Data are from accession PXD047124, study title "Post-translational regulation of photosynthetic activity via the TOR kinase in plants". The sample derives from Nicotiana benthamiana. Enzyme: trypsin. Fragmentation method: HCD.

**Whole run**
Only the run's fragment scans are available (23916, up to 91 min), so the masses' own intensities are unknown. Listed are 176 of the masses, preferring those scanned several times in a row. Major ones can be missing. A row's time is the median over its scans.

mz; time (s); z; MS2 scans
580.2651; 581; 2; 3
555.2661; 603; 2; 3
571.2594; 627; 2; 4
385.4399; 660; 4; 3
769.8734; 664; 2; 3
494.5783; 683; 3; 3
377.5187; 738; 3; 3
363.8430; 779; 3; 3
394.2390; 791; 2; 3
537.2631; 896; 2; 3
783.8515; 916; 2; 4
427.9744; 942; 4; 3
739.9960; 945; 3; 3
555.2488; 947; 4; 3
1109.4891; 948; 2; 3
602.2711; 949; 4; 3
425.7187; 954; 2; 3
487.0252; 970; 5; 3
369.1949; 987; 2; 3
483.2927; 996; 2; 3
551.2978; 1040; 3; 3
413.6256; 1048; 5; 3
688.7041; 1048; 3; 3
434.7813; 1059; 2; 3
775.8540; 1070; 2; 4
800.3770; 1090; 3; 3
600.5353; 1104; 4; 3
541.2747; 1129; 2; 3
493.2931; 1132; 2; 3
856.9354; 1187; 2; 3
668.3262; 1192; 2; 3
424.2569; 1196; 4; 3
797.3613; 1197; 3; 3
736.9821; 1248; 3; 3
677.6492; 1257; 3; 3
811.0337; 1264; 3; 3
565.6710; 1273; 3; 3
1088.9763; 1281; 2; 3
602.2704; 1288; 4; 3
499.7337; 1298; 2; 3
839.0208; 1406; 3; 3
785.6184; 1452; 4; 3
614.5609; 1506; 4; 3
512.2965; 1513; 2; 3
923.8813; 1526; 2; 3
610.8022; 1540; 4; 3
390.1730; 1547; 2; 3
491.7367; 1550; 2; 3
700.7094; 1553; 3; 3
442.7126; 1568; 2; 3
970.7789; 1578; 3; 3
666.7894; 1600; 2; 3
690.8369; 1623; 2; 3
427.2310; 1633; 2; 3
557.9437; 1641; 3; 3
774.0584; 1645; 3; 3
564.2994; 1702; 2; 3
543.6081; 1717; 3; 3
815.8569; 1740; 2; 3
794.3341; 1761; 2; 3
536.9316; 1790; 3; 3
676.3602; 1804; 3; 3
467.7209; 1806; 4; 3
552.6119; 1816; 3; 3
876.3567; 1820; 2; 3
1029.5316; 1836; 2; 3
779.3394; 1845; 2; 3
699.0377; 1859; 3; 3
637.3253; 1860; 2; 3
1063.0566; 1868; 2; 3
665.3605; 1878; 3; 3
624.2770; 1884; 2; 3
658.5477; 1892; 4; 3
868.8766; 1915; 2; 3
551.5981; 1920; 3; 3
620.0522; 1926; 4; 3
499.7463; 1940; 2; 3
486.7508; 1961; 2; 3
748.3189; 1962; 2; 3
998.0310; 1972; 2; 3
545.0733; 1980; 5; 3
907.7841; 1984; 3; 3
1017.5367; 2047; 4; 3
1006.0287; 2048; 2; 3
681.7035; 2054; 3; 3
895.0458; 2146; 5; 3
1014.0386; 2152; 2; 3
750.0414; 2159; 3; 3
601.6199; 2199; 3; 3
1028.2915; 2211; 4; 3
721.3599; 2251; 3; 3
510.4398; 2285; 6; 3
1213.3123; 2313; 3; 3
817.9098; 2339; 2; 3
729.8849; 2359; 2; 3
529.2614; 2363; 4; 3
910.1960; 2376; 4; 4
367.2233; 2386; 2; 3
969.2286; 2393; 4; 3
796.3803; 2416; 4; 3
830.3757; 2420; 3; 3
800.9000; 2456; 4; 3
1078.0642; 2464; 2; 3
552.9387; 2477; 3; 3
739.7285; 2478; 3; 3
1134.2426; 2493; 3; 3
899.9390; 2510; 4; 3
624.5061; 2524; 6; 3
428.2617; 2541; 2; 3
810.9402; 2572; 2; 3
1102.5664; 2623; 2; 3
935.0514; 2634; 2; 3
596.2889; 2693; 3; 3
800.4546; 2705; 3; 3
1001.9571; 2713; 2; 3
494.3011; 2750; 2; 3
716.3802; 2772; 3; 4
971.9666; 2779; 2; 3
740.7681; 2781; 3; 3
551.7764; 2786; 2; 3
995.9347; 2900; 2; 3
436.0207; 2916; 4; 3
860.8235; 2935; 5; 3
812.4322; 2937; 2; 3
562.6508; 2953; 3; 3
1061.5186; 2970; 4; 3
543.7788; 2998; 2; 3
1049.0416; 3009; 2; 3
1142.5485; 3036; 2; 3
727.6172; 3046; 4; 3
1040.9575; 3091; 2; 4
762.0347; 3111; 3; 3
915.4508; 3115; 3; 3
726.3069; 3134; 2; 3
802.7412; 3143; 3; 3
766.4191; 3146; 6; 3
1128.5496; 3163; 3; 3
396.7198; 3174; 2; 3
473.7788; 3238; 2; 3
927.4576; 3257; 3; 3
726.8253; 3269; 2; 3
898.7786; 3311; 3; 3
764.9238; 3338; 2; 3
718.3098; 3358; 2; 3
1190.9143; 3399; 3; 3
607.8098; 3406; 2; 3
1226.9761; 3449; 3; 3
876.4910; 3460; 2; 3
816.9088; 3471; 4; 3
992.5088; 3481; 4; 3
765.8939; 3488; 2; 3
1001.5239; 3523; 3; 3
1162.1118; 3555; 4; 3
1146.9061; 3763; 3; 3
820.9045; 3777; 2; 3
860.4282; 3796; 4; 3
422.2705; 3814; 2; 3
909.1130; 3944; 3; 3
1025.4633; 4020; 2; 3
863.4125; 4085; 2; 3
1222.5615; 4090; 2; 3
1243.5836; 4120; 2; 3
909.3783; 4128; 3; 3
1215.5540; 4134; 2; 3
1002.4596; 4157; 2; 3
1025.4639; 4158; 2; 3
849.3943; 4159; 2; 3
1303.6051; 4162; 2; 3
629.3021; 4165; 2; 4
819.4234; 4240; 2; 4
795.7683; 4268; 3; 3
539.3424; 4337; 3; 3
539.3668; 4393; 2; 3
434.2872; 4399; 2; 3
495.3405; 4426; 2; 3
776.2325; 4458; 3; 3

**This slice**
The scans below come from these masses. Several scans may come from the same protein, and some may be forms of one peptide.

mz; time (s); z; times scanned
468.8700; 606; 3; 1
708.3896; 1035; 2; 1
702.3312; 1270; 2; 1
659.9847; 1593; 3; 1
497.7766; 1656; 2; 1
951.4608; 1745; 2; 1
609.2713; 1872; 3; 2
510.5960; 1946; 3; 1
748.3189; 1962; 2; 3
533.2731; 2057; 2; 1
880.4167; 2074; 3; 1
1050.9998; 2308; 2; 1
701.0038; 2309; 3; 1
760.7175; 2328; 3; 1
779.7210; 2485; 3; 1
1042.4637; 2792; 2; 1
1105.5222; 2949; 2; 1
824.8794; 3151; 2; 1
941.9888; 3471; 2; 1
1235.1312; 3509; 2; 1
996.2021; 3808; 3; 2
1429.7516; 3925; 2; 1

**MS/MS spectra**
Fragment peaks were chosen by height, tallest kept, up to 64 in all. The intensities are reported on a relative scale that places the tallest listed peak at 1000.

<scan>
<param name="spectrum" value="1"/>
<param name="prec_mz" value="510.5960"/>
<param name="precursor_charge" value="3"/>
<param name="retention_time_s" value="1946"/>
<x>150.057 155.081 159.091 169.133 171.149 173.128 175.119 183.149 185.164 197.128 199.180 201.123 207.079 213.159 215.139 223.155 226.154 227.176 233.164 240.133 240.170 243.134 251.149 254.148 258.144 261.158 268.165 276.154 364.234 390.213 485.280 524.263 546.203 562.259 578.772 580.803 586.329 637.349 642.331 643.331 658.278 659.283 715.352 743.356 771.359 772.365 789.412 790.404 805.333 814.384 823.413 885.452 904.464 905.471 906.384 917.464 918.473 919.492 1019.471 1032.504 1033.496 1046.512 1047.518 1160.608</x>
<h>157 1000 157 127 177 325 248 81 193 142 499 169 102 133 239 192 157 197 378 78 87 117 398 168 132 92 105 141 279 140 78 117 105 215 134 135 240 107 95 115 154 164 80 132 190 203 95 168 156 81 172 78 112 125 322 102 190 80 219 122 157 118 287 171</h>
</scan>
Peptide: FLLHITGGEGDGWK
P(correct): 95%
From: dynamin GTPase (LOC104223654, A0A1U7W067, Nicotiana sylvestris)
Labelled peaks: 390.21 [y3], 562.26 [y5], 805.33 [y8], 906.38 [y9], 1019.47 [y10], 578.77 [y11^2], 261.16 [b2], 233.16 [a2], 159.09 [Imm-W]

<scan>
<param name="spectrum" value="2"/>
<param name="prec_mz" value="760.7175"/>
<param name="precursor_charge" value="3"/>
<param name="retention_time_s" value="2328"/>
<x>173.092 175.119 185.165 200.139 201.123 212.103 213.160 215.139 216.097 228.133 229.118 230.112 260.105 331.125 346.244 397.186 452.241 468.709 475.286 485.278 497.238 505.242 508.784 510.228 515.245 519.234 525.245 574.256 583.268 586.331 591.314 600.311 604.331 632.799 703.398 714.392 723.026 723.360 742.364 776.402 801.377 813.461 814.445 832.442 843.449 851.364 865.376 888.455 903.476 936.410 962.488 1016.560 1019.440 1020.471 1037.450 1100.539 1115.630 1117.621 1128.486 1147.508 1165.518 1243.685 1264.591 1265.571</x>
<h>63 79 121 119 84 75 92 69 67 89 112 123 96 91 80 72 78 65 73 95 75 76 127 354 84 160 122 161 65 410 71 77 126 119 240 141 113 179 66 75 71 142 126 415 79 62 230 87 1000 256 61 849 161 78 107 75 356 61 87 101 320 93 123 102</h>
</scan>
Peptide: LPMFGCTDATQVLAEVEEAKK
P(correct): 99%
From: Ribulose bisphosphate carboxylase small subunit, chloroplastic (rbcS, A0A0S4IJL0, Nicotiana benthamiana) (or a close relative)
Labelled peaks: 346.24 [y3], 475.29 [y4], 604.33 [y5], 703.40 [y6], 832.44 [y7], 903.48 [y8], 452.24 [y8^2], 1016.56 [y9], 508.78 [y9^2], 1115.63 [y10], 1243.69 [y11], 1037.45 [b10], 1019.44 [b10-18], 173.09 [internal AT], 185.17 [internal VL-28], 200.14 [internal AK], 201.12 [internal EV-28], 212.10 [internal TQ-18], 213.16 [internal VL], 228.13 [internal QV], 229.12 [internal EV], 230.11 [internal TQ]

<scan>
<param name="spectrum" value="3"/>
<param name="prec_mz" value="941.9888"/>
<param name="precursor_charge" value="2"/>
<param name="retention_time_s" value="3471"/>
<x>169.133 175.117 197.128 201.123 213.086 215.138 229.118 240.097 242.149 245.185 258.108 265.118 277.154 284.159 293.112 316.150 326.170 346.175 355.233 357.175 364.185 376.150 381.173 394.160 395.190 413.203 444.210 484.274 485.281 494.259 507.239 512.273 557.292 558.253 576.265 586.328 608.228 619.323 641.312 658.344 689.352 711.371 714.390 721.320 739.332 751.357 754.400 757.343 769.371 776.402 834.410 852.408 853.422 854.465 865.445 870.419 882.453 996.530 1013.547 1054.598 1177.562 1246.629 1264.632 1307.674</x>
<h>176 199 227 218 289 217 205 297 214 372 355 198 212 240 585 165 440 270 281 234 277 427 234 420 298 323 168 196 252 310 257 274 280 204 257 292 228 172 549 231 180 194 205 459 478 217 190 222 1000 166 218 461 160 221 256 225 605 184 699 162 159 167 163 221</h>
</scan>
Peptide: YETLSYLPDLSVEQLL
P(correct): 90%
From: Ribulose bisphosphate carboxylase small subunit, chloroplastic (rbcS, A0A0S4IJL0, Nicotiana benthamiana)
Labelled peaks: 245.19 [y2], 1013.55 [y9], 293.11 [b2], 394.16 [b3], 507.24 [b4], 757.34 [b6], 870.42 [b7], 355.23 [y3-18], 484.27 [y4-18], 996.53 [y9-17], 376.15 [b3-18], 576.27 [b5-18], 739.33 [b6-18], 852.41 [b7-18], 1177.56 [b10-18], 265.12 [a2], 316.15 [internal DLS], 326.17 [internal LPD], 346.18 [internal LSY-18], 357.18 [internal VEQ], 364.19 [internal LSY], 413.20 [internal PDLS], 444.21 [internal SVEQ], 512.27 [internal PDLSV], 641.31 [internal PDLSVE]

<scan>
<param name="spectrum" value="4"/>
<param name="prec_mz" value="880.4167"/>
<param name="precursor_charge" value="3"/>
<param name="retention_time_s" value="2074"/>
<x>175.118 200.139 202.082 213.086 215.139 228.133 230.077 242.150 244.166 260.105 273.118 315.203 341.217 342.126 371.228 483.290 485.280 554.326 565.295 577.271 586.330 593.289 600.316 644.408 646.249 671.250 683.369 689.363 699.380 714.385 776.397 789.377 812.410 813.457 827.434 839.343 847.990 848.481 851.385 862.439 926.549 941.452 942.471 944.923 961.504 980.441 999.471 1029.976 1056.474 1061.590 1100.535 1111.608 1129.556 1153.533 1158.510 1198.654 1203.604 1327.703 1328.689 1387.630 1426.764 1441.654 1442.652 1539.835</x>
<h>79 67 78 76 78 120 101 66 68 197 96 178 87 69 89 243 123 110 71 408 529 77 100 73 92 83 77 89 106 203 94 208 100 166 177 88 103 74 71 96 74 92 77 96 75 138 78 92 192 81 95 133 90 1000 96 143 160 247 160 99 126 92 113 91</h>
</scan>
Peptide: GVITLEEC[Carbamidomethyl]NLEEVPDEEEAPAPAK
P(correct): 90%
From: dynamin GTPase (LOC104223654, A0A1U7W067, Nicotiana sylvestris)
Labelled peaks: 315.20 [y3], 483.29 [y5], 242.15 [y5^2], 554.33 [y6], 683.37 [y7], 812.41 [y8], 941.45 [y9], 1056.47 [y10], 1153.53 [y11], 577.27 [y11^2], 371.23 [b4], 1129.56 [b10], 1387.63 [b12], 200.14 [y2-18], 342.13 [internal PDE], 671.25 [internal PDEEEA]

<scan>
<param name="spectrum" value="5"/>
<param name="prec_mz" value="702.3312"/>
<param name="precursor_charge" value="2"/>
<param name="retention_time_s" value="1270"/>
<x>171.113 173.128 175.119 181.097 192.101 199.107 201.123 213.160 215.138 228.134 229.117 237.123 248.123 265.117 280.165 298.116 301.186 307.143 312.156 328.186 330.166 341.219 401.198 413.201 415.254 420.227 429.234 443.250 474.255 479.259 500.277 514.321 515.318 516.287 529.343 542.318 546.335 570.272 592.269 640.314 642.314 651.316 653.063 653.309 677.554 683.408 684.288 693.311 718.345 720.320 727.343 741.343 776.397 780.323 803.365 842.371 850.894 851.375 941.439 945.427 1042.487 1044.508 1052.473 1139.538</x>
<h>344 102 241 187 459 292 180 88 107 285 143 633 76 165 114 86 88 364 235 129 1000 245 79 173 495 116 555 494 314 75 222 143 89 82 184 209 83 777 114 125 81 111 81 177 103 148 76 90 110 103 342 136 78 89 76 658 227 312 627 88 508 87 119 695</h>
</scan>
Peptide: YTPTVDSGYIC[Carbamidomethyl]K
P(correct): 99%
From: Uncharacterized protein LOC104248530 (LOC104248530, A0A1U7YG67, Nicotiana sylvestris)
Labelled peaks: 307.14 [y2], 420.23 [y3], 640.31 [y5], 727.34 [y6], 842.37 [y7], 941.44 [y8], 1042.49 [y9], 1139.54 [y10], 570.27 [y10^2], 265.12 [b2], 237.12 [a2], 413.20 [internal PTVD]

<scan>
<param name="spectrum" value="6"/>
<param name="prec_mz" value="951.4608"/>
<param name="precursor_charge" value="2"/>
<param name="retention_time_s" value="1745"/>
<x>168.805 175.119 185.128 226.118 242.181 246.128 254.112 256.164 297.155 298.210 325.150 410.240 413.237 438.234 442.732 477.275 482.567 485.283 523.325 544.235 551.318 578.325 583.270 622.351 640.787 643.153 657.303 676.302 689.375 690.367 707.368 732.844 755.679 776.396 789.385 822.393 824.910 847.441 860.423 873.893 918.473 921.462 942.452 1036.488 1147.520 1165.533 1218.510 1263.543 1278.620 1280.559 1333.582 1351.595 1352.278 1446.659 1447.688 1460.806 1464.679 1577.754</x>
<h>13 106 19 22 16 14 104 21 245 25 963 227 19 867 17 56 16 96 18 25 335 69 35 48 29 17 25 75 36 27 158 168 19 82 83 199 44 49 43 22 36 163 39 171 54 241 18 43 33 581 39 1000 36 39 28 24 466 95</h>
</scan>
Peptide: [Gln->pyro-Glu]-QAAALLADEDVDETSSKR
P(correct): 99%
From: dynamin GTPase (LOC104223654, A0A1U7W067, Nicotiana sylvestris)
Labelled peaks: 175.12 [y1], 477.28 [y4], 578.33 [y5], 707.37 [y6], 822.39 [y7], 921.46 [y8], 1036.49 [y9], 1165.53 [y10], 583.27 [y10^2], 1280.56 [y11], 640.79 [y11^2], 1351.60 [y12], 676.30 [y12^2], 1464.68 [y13], 732.84 [y13^2], 1577.75 [y14], 789.39 [y14^2], 824.91 [y15^2], 860.42 [y16^2], 254.11 [b3], 325.15 [b4], 438.23 [b5], 551.32 [b6], 622.35 [b7], 1147.52 [y10-18], 1263.54 [y11-17], 1333.58 [y12-18], 1446.66 [y13-18], 226.12 [a3], 297.16 [a4], 410.24 [a5], 523.33 [a6], 942.45 [parent-18^2], 185.13 [internal AL], 256.16 [internal AAL], 298.21 [internal ALL], 413.24 [internal LLAD]

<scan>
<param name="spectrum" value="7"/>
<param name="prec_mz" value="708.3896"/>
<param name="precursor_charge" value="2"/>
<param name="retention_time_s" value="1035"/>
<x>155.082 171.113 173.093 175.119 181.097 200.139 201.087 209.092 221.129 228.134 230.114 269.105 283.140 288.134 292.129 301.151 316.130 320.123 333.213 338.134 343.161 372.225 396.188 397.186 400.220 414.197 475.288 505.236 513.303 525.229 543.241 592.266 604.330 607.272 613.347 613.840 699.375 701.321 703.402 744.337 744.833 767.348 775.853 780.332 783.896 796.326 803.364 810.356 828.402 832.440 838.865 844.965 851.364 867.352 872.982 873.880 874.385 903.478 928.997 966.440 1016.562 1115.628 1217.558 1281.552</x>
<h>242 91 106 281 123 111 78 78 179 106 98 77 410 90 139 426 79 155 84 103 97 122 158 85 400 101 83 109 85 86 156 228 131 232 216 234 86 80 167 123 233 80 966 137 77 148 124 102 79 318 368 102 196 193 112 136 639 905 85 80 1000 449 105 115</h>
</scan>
Compared with scan 2, this peptide measures about 864.37 Da lighter. Recurring here: that scan's y4, y5, y6, y7, y8, y9 and y10.
Peptide: ATQVLAEVEEAKK
P(correct): 99%
From: Ribulose bisphosphate carboxylase small subunit, chloroplastic (rbcS, A0A0S4IJL0, Nicotiana benthamiana) (or a close relative)
Labelled peaks: 475.29 [y4], 604.33 [y5], 703.40 [y6], 832.44 [y7], 903.48 [y8], 1016.56 [y9], 1115.63 [y10], 173.09 [b2], 301.15 [b3], 400.22 [b4], 513.30 [b5], 613.35 [y11-18^2], 613.84 [y11-17^2], 155.08 [b2-18], 283.14 [b3-18], 372.23 [a4], 200.14 [internal AK], 201.09 [internal AE], 228.13 [internal QV], 230.11 [internal TQ]

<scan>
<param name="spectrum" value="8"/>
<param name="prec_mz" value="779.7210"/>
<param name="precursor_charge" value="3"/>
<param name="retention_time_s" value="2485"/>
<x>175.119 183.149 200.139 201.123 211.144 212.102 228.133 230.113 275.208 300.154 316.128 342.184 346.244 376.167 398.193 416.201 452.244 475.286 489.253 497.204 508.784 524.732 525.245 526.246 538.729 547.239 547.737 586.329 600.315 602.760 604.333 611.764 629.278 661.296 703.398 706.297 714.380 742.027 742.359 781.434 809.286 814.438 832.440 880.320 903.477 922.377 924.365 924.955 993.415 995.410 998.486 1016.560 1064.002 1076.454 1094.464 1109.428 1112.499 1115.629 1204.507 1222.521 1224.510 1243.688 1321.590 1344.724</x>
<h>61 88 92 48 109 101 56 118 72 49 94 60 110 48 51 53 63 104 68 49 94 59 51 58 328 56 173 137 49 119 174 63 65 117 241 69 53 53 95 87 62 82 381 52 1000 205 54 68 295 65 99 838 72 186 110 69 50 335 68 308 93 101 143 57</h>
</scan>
Relative to scan 2, this peptide measures about 57.01 Da heavier. Recurring here: that scan's y6, y7, y8, y8^2, y9, y9^2, y10 and y11. Shifted by that mass: that scan's b10 to 1094.46.
Peptide: LPMFGC[Carbamidomethyl]TDATQVLAEVEEAKK
P(correct): 90%
Alternatives: PLMFGC[Carbamidomethyl]TDATQVLAEVEEAKK - 10%
From: Ribulose bisphosphate carboxylase small subunit, chloroplastic (rbcS, A0A0S4IJL0, Nicotiana benthamiana) (or a close relative)
Labelled peaks, assuming the first: 275.21 [y2], 346.24 [y3], 475.29 [y4], 604.33 [y5], 703.40 [y6], 832.44 [y7], 903.48 [y8], 452.24 [y8^2], 1016.56 [y9], 508.78 [y9^2], 1115.63 [y10], 1243.69 [y11], 1344.72 [y12], 924.96 [y17^2], 998.49 [y18^2], 1064.00 [y19^2], 742.03 [y20^3], 211.14 [b2], 342.18 [b3], 489.25 [b4], 706.30 [b6], 922.38 [b8], 993.42 [b9], 1094.46 [b10], 1222.52 [b11], 1321.59 [b12], 1076.45 [b10-18], 1204.51 [b11-18], 183.15 [a2], 200.14 [internal AK], 212.10 [internal TQ-18], 228.13 [internal QV], 230.11 [internal TQ], 300.15 [internal AEV], 376.17 [internal PMF], 742.36 [y20^3 iso1]

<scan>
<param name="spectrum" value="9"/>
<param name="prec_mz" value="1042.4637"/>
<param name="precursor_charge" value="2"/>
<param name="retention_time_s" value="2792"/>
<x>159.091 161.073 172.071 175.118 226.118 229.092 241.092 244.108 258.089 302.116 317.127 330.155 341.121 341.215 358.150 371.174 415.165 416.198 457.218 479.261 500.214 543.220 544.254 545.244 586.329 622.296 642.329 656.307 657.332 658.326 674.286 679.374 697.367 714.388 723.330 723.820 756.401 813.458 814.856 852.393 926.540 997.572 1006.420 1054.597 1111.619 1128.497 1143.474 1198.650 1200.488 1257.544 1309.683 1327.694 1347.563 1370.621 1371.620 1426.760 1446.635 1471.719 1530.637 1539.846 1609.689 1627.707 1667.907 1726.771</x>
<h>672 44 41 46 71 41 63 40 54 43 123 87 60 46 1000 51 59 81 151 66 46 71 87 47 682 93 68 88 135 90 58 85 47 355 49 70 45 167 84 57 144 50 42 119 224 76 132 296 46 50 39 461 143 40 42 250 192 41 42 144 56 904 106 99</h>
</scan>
Peptide: NGWVPC[Carbamidomethyl]LEFETEHGFVY
P(correct): 99%
From: Ribulose bisphosphate carboxylase small subunit, chloroplastic (rbcS, A0A0S4IJL0, Nicotiana benthamiana) (or a close relative)
Labelled peaks: 622.30 [y5], 852.39 [y7], 1128.50 [y9], 1257.54 [y10], 1370.62 [y11], 1627.71 [y13], 1726.77 [y14], 172.07 [b2], 358.15 [b3], 457.22 [b4], 1609.69 [y13-18], 341.12 [b3-17], 330.16 [a3], 371.17 [internal PC[Carbamidomethyl]L], 500.21 [internal PC[Carbamidomethyl]LE], 159.09 [Imm-W], 1371.62 [y11 iso1]

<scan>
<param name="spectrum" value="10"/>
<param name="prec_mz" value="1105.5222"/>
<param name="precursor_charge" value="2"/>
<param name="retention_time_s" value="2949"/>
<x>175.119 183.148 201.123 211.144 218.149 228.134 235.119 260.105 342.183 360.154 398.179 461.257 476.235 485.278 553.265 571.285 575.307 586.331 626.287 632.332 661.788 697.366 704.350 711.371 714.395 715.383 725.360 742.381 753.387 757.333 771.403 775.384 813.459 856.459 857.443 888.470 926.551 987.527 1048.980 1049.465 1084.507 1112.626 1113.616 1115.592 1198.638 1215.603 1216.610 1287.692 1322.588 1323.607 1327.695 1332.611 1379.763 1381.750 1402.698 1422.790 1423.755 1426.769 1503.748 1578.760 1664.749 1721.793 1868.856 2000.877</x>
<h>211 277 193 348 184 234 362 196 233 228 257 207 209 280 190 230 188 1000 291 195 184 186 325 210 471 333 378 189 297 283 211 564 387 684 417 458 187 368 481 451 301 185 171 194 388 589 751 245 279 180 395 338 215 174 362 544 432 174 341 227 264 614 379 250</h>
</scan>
Peptide: unknown

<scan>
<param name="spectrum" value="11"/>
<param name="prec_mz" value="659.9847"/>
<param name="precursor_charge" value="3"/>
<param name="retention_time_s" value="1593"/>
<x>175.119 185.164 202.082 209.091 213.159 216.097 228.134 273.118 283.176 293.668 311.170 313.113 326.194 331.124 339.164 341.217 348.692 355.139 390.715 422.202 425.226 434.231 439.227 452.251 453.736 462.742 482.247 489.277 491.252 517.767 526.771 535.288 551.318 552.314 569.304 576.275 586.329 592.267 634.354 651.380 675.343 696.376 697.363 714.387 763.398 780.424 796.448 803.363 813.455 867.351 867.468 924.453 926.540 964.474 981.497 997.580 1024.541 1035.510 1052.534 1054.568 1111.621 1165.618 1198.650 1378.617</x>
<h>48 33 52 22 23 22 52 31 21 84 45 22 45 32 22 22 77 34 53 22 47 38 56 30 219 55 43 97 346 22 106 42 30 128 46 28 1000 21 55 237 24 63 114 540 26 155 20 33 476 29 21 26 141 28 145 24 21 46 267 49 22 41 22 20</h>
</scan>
Peptide: no confident match

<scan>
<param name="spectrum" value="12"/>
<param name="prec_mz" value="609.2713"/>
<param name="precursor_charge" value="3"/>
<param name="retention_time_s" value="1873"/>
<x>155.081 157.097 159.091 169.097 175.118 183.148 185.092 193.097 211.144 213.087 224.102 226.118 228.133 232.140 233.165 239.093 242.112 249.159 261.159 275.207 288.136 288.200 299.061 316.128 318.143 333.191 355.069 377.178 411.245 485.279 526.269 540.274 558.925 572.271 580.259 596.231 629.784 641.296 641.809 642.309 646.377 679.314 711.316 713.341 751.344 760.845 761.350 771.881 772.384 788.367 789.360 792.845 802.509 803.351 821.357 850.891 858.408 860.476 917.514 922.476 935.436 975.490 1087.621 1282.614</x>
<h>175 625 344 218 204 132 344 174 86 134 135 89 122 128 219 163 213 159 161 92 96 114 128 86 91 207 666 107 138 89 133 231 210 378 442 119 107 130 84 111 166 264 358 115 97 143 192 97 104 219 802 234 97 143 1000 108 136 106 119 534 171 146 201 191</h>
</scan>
Peptide: SPGYYDGRYWTM[Oxidation]WK
P(correct): 90%
From: Ribulose bisphosphate carboxylase small subunit, chloroplastic (rbcS, A0A0S4IJL0, Nicotiana benthamiana) (or a close relative)
Labelled peaks: 333.19 [y2], 572.27 [y8^2], 629.78 [y9^2], 711.32 [y10^2], 792.85 [y11^2], 821.36 [y12^2], 580.26 [y13^3], 185.09 [b2], 242.11 [b3], 540.27 [y8-64^2], 679.31 [y10-64^2], 760.85 [y11-64^2], 789.36 [y12-64^2], 224.10 [b3-18], 157.10 [a2], 318.14 [internal PGY], 596.23 [internal PGYYD], 159.09 [Imm-W], 761.35 [y11-64^2 iso1]

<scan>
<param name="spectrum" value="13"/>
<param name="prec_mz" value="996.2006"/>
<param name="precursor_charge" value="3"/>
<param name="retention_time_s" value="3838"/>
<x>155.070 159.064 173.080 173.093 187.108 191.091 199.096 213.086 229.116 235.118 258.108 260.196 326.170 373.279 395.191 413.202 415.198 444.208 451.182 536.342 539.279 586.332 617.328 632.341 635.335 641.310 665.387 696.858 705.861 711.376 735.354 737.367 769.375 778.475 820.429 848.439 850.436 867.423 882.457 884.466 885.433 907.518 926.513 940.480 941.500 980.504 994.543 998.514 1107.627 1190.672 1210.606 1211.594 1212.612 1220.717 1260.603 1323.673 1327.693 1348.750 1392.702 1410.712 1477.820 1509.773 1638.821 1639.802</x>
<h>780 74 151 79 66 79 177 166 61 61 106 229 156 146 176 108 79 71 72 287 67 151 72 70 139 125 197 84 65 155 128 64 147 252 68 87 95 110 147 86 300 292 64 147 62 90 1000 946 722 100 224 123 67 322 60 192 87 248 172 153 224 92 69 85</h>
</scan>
Peptide: KYETLSYLPDLSVEQLLSEIEYLLK
P(correct): 99%
From: Ribulose bisphosphate carboxylase small subunit, chloroplastic (rbcS, A0A0S4IJL0, Nicotiana benthamiana)
Labelled peaks: 260.20 [y2], 373.28 [y3], 536.34 [y4], 665.39 [y5], 778.48 [y6], 907.52 [y7], 994.54 [y8], 1107.63 [y9], 1220.72 [y10], 1348.75 [y11], 1477.82 [y12], 635.34 [b5], 885.43 [b7], 998.51 [b8], 1210.61 [b10], 1323.67 [b11], 1410.71 [b12], 705.86 [b12^2], 1509.77 [b13], 1638.82 [b14], 940.48 [b16^2], 617.33 [b5-18], 867.42 [b7-18], 980.50 [b8-18], 539.28 [b9-18^2], 1392.70 [b12-18], 696.86 [b12-18^2], 187.11 [internal SV], 213.09 [internal PD], 229.12 [internal DL], 258.11 [internal EQ], 326.17 [internal LPD], 413.20 [internal PDLS], 444.21 [internal SVEQ], 641.31 [internal PDLSVE]

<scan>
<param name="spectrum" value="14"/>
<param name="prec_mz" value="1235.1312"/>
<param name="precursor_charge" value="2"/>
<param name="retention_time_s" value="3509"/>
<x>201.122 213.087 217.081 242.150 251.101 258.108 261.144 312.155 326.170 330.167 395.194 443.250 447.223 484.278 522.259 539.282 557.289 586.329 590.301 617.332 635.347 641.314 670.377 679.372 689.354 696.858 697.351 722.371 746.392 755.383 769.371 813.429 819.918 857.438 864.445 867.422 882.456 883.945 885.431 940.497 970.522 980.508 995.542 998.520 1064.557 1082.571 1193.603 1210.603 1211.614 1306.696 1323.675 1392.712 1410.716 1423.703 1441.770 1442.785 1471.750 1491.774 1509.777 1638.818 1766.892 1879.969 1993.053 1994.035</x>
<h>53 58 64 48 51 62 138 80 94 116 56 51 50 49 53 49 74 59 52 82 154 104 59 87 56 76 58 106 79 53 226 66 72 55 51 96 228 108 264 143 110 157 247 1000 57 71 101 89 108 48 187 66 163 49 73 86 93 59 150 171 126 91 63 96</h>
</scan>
Compared with scan 13, this peptide measures about 517.33 Da lighter. The peaks in common include scan 13's b7, b8, b10, b11, b12, b13, b14 and b16^2. Moved by the same mass: that scan's y6 to 261.14 (y2 here), y9 to 590.30 (y5 here).
Peptide: KYETLSYLPDLSVEQLLSEIE
P(correct): 99%
From: Ribulose bisphosphate carboxylase small subunit, chloroplastic (rbcS, A0A0S4IJL0, Nicotiana benthamiana)
Labelled peaks: 261.14 [y2], 590.30 [y5], 1471.75 [y13], 522.26 [b4], 635.35 [b5], 722.37 [b6], 885.43 [b7], 998.52 [b8], 1210.60 [b10], 1323.68 [b11], 1410.72 [b12], 1509.78 [b13], 755.38 [b13^2], 1638.82 [b14], 819.92 [b14^2], 1766.89 [b15], 883.95 [b15^2], 1879.97 [b16], 940.50 [b16^2], 1993.05 [b17], 813.43 [y7-18], 617.33 [b5-18], 867.42 [b7-18], 980.51 [b8-18], 1392.71 [b12-18], 696.86 [b12-18^2], 697.35 [b12-17^2], 1491.77 [b13-18], 746.39 [b13-18^2], 857.44 [a7], 970.52 [a8], 201.12 [internal LS], 213.09 [internal PD], 217.08 [internal SE], 242.15 [internal QL], 251.10 [internal SY], 258.11 [internal EQ], 312.16 [internal LSE-18], 326.17 [internal LPD], 330.17 [internal LSE], 443.25 [internal LLSE], 484.28 [internal EQLL], 641.31 [internal PDLSVE], 1211.61 [b10 iso1]

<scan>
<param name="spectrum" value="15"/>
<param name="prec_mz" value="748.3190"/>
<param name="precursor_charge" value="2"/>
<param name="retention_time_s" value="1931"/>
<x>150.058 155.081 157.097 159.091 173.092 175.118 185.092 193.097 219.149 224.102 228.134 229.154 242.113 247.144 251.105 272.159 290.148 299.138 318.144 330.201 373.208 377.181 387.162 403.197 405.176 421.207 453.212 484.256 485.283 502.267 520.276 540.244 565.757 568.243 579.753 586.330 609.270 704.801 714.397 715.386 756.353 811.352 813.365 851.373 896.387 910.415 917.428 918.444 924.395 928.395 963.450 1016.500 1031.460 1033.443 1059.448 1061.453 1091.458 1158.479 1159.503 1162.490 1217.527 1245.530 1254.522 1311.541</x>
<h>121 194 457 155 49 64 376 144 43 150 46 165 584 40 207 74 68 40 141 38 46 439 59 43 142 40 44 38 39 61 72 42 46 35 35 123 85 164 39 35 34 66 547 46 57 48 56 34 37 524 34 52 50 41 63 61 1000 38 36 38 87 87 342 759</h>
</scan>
Peptide: SPGYYDGRYWTM
P(correct): 99%
From: Ribulose bisphosphate carboxylase small subunit, chloroplastic (rbcS, A0A0S4IJL0, Nicotiana benthamiana) (or a close relative)
Labelled peaks: 150.06 [y1], 251.11 [y2], 756.35 [y5], 813.37 [y6], 928.40 [y7], 1091.46 [y8], 1254.52 [y9], 1311.54 [y10], 704.80 [y11^2], 185.09 [b2], 242.11 [b3], 405.18 [b4], 568.24 [b5], 896.39 [b8], 1059.45 [b9], 1245.53 [b10], 224.10 [b3-18], 387.16 [b4-18], 157.10 [a2], 377.18 [a4], 540.24 [a5], 1031.46 [a9], 1217.53 [a10], 155.08 [internal PG], 318.14 [internal PGY], 159.09 [Imm-W]

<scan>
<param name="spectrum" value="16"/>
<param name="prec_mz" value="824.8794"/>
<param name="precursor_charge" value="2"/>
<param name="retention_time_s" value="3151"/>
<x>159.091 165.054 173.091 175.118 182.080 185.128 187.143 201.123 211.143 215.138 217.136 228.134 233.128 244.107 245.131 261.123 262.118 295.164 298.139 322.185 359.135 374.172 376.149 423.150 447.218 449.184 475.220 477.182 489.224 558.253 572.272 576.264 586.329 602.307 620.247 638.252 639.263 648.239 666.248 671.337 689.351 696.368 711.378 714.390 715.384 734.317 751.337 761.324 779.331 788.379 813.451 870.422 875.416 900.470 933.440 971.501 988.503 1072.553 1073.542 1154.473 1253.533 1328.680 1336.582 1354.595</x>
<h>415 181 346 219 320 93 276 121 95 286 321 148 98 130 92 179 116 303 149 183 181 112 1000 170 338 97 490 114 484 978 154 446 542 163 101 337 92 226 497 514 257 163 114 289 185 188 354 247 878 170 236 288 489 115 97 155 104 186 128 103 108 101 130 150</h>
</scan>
Peptide: SGYDGWIPYDVTIY
P(correct): 99%
From: Embryo-specific protein ATS3B (LOC107772422, A0A1S3Y582, Nicotiana tabacum)
Labelled peaks: 182.08 [y1], 295.16 [y2], 870.42 [y7], 423.15 [b4], 666.25 [b6], 779.33 [b7], 1154.47 [b10], 1253.53 [b11], 1354.60 [b12], 648.24 [b6-18], 761.32 [b7-18], 1336.58 [b12-18], 638.25 [a6], 751.34 [a7], 359.14 [internal DGW], 376.15 [internal PYD], 475.22 [internal PYDV], 576.26 [internal PYDVT], 689.35 [internal PYDVTI], 159.09 [Imm-W]

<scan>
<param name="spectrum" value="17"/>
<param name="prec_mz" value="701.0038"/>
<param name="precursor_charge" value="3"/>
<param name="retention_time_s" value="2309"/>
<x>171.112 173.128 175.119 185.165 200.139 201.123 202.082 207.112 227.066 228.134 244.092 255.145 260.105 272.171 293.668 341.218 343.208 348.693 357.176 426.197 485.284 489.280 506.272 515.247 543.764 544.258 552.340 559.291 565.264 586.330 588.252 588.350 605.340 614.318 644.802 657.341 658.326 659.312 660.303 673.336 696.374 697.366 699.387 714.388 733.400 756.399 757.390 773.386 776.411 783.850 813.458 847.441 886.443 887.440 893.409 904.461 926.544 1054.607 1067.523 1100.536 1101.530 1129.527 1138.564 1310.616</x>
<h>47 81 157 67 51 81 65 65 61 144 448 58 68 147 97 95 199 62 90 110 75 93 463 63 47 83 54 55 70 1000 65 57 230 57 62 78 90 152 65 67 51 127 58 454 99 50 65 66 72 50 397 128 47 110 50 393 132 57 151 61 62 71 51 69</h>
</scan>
Peptide: DQISLSFGDAYGNQVYAPR
P(correct): 99%
From: Embryo-specific protein ATS3B (LOC107772422, A0A1S3Y582, Nicotiana tabacum)
Labelled peaks: 175.12 [y1], 272.17 [y2], 343.21 [y3], 506.27 [y4], 605.34 [y5], 733.40 [y6], 847.44 [y7], 904.46 [y8], 1067.52 [y9], 1138.56 [y10], 1310.62 [y12], 244.09 [b2], 357.18 [b3], 255.15 [y2-17], 887.44 [y8-17], 227.07 [b2-17], 426.20 [b4-18], 773.39 [b7-18]

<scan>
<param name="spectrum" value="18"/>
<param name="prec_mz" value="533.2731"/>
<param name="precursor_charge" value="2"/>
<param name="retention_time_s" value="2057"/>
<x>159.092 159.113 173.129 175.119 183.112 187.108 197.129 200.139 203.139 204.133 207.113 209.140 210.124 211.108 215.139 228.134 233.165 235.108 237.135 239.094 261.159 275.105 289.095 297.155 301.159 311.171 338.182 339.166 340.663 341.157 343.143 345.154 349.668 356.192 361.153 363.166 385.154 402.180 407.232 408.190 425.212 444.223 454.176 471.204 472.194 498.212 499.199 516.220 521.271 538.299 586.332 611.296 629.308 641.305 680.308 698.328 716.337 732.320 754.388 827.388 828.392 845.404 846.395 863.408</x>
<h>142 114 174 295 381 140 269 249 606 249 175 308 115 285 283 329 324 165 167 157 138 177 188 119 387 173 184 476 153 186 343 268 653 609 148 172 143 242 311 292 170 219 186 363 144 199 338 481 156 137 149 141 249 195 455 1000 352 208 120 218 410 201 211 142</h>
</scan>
Peptide: QVQC[Carbamidomethyl]ISFIA
P(correct): 99%
From: Ribulose bisphosphate carboxylase small subunit, chloroplastic (rbcS, A0A0S4IJL0, Nicotiana benthamiana) (or a close relative)
Labelled peaks: 203.14 [y2], 228.13 [b2], 356.19 [b3], 516.22 [b4], 629.31 [b5], 716.34 [b6], 863.41 [b7], 210.12 [b2-18], 211.11 [b2-17], 338.18 [b3-18], 339.17 [b3-17], 498.21 [b4-18], 499.20 [b4-17], 611.30 [b5-18], 698.33 [b6-18], 845.40 [b7-18], 200.14 [a2], 343.14 [internal C[Carbamidomethyl]IS-18], 361.15 [internal C[Carbamidomethyl]IS], 402.18 [internal QC[Carbamidomethyl]I]

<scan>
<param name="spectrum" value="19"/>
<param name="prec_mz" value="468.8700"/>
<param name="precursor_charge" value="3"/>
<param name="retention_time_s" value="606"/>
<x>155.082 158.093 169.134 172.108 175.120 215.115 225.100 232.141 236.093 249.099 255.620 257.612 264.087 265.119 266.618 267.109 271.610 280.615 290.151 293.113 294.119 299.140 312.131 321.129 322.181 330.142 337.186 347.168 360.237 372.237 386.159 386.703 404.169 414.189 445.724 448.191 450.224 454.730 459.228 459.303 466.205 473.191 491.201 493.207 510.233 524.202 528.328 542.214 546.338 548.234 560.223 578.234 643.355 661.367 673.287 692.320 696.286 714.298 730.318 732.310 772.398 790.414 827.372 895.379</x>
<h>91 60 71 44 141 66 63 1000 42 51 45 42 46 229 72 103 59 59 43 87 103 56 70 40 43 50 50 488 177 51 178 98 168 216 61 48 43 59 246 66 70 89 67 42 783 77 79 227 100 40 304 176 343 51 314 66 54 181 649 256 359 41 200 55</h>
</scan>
Peptide: EHHSSPGYYDGR
P(correct): 99%
From: a variant or close relative of Ribulose bisphosphate carboxylase small subunit, chloroplastic (rbcS, A0A0S4IJL0, Nicotiana benthamiana)
Labelled peaks: 175.12 [y1], 232.14 [y2], 347.17 [y3], 510.23 [y4], 255.62 [y4^2], 730.32 [y6], 827.37 [y7], 414.19 [y7^2], 267.11 [b2], 404.17 [b3], 491.20 [b4], 578.23 [b5], 732.31 [b7], 895.38 [b8], 448.19 [b8^2], 158.09 [y1-17], 215.12 [y2-17], 330.14 [y3-17], 493.21 [y4-17], 249.10 [b2-18], 386.16 [b3-18], 473.19 [b4-18], 560.22 [b5-18], 280.62 [b5-18^2], 714.30 [b7-18], 155.08 [internal PG], 225.10 [internal HS], 294.12 [internal HSS-18], 312.13 [internal HSS]

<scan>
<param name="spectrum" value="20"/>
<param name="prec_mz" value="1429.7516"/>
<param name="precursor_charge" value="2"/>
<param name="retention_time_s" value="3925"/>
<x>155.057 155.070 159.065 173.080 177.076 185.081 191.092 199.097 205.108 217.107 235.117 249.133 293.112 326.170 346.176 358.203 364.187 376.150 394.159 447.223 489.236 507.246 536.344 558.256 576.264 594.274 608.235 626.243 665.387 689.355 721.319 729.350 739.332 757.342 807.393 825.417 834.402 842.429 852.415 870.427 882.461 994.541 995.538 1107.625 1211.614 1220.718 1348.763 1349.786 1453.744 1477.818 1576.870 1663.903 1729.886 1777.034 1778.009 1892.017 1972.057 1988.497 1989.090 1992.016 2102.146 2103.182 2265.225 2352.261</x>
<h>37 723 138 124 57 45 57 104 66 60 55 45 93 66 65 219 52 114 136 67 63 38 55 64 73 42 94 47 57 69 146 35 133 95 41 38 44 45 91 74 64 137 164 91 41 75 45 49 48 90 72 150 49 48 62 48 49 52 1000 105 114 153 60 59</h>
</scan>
Against scan 13, the neutral mass is about 128.09 Da lighter. The peaks in common include that scan's y4, y5, y8, y9, y10, y11 and y12. Shifted by that mass: that scan's b5 to 507.25 (b4 here), b7 to 757.34 (b6 here), b8 to 870.43 (b7 here).
Peptide: YETLSYLPDLSVEQLLSEIEYLLK
P(correct): 99%
From: Ribulose bisphosphate carboxylase small subunit, chloroplastic (rbcS, A0A0S4IJL0, Nicotiana benthamiana)
Labelled peaks: 536.34 [y4], 665.39 [y5], 994.54 [y8], 1107.63 [y9], 1220.72 [y10], 1348.76 [y11], 1477.82 [y12], 1576.87 [y13], 1663.90 [y14], 1892.02 [y16], 1989.09 [y17], 2102.15 [y18], 2265.23 [y19], 2352.26 [y20], 293.11 [b2], 394.16 [b3], 507.25 [b4], 594.27 [b5], 757.34 [b6], 870.43 [b7], 1972.06 [y17-17], 376.15 [b3-18], 489.24 [b4-18], 576.26 [b5-18], 739.33 [b6-18], 852.42 [b7-18], 842.43 [a7], 326.17 [internal LPD], 346.18 [internal LSY-18], 364.19 [internal LSY], 995.54 [y8 iso1]

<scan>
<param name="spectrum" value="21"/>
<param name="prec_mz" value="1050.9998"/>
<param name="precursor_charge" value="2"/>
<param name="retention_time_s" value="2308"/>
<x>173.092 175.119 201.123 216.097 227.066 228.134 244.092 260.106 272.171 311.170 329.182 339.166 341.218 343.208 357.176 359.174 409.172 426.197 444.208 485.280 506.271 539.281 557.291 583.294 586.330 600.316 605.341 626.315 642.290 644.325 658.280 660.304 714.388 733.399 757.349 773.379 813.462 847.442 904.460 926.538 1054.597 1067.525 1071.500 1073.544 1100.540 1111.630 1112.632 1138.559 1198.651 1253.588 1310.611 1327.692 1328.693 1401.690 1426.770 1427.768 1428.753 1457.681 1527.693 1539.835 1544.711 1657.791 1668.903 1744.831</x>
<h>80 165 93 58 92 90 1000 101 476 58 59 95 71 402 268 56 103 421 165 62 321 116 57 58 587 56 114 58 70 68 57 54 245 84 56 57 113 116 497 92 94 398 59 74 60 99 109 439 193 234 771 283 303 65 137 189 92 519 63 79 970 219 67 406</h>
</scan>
The same neutral mass as scan 17, at another charge and at about the same time. Recurring here: scan 17's y4, y5, y6, y7, y8, y9, y10 and y12.
Peptide: DQISLSFGDAYGNQVYAPR
P(correct): 99%
From: Embryo-specific protein ATS3B (LOC107772422, A0A1S3Y582, Nicotiana tabacum)
Labelled peaks: 175.12 [y1], 272.17 [y2], 343.21 [y3], 506.27 [y4], 605.34 [y5], 733.40 [y6], 847.44 [y7], 904.46 [y8], 1067.53 [y9], 1138.56 [y10], 1253.59 [y11], 1310.61 [y12], 1457.68 [y13], 1544.71 [y14], 1657.79 [y15], 1744.83 [y16], 244.09 [b2], 357.18 [b3], 444.21 [b4], 557.29 [b5], 644.33 [b6], 1527.69 [y14-17], 227.07 [b2-17], 339.17 [b3-18], 426.20 [b4-18], 539.28 [b5-18], 626.32 [b6-18], 773.38 [b7-18], 216.10 [a2], 329.18 [a3], 201.12 [internal IS], 228.13 [internal QV]

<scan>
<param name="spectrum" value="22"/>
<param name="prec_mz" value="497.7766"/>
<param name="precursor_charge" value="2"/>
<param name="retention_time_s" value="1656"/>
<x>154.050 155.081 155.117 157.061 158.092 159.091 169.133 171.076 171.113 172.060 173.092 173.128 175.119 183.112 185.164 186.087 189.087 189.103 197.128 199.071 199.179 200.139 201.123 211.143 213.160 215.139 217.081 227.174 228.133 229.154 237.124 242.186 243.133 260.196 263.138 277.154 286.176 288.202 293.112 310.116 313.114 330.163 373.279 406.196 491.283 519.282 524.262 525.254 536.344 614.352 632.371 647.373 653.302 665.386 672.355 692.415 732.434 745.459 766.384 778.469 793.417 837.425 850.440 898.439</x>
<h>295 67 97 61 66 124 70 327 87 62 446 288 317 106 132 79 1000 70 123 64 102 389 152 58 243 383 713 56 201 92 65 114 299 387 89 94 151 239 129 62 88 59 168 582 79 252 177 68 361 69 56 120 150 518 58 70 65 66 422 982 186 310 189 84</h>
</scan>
Compared with scan 13, this peptide measures about 1992.04 Da lighter. Shared peaks include scan 13's y2, y3, y4, y5 and y6.
Peptide: SEIEYLLK
P(correct): 99%
From: Ribulose bisphosphate carboxylase small subunit, chloroplastic (rbcS, A0A0S4IJL0, Nicotiana benthamiana)
Labelled peaks: 260.20 [y2], 373.28 [y3], 536.34 [y4], 665.39 [y5], 778.47 [y6], 217.08 [b2], 330.16 [b3], 242.19 [y2-18], 647.37 [y5-18], 199.07 [b2-18], 189.09 [a2], 406.20 [internal IEY], 519.28 [internal IEYL]

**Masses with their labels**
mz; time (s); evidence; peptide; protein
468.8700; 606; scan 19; EHHSSPGYYDGR; a variant or close relative of rbcS
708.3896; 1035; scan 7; ATQVLAEVEEAKK; rbcS (or a close relative)
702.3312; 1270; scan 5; YTPTVDSGYIC[Carbamidomethyl]K; Uncharacterized protein LOC104248530 (A0A1U7YG67)
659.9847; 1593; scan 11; unknown; -
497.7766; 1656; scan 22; SEIEYLLK; rbcS
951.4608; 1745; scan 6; [Gln->pyro-Glu]-QAAALLADEDVDETSSKR; dynamin GTPase (A0A1U7W067)
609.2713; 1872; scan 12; SPGYYDGRYWTM[Oxidation]WK; rbcS (or a close relative)
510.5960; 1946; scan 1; FLLHITGGEGDGWK; dynamin GTPase (A0A1U7W067)
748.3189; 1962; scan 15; SPGYYDGRYWTM; rbcS (or a close relative)
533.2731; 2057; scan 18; QVQC[Carbamidomethyl]ISFIA; rbcS (or a close relative)
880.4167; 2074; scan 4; GVITLEEC[Carbamidomethyl]NLEEVPDEEEAPAPAK; dynamin GTPase (A0A1U7W067)
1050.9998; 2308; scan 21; DQISLSFGDAYGNQVYAPR; Embryo-specific protein ATS3B (A0A1S3Y582)
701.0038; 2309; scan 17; DQISLSFGDAYGNQVYAPR; Embryo-specific protein ATS3B (A0A1S3Y582)
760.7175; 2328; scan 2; LPMFGCTDATQVLAEVEEAKK; rbcS (or a close relative)
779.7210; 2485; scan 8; LPMFGC[Carbamidomethyl]TDATQVLAEVEEAKK; rbcS (or a close relative)
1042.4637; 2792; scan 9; NGWVPC[Carbamidomethyl]LEFETEHGFVY; rbcS (or a close relative)
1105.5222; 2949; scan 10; unknown; -
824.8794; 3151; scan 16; SGYDGWIPYDVTIY; Embryo-specific protein ATS3B (A0A1S3Y582)
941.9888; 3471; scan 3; YETLSYLPDLSVEQLL; rbcS
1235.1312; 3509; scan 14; KYETLSYLPDLSVEQLLSEIE; rbcS
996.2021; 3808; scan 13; KYETLSYLPDLSVEQLLSEIEYLLK; rbcS
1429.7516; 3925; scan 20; YETLSYLPDLSVEQLLSEIEYLLK; rbcS

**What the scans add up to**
- Scans 1, 4 and 6: 3 peptides of dynamin GTPase (LOC104223654, A0A1U7W067, Nicotiana sylvestris). These scans cover residues 16-33, 348-361 and 615-638 of its 916 residues.
- Scans 2, 3, 7, 8, 9, 12, 13, 14, 15, 18, 19, 20 and 22: 12 peptides of Ribulose bisphosphate carboxylase small subunit, chloroplastic (rbcS, A0A0S4IJL0, Nicotiana benthamiana) or of its close relatives.
- Scans 16, 17 and 21: 2 peptides of Embryo-specific protein ATS3B (LOC107772422, A0A1S3Y582, Nicotiana tabacum). These scans cover residues 69-87 and 122-135 of its 193 residues.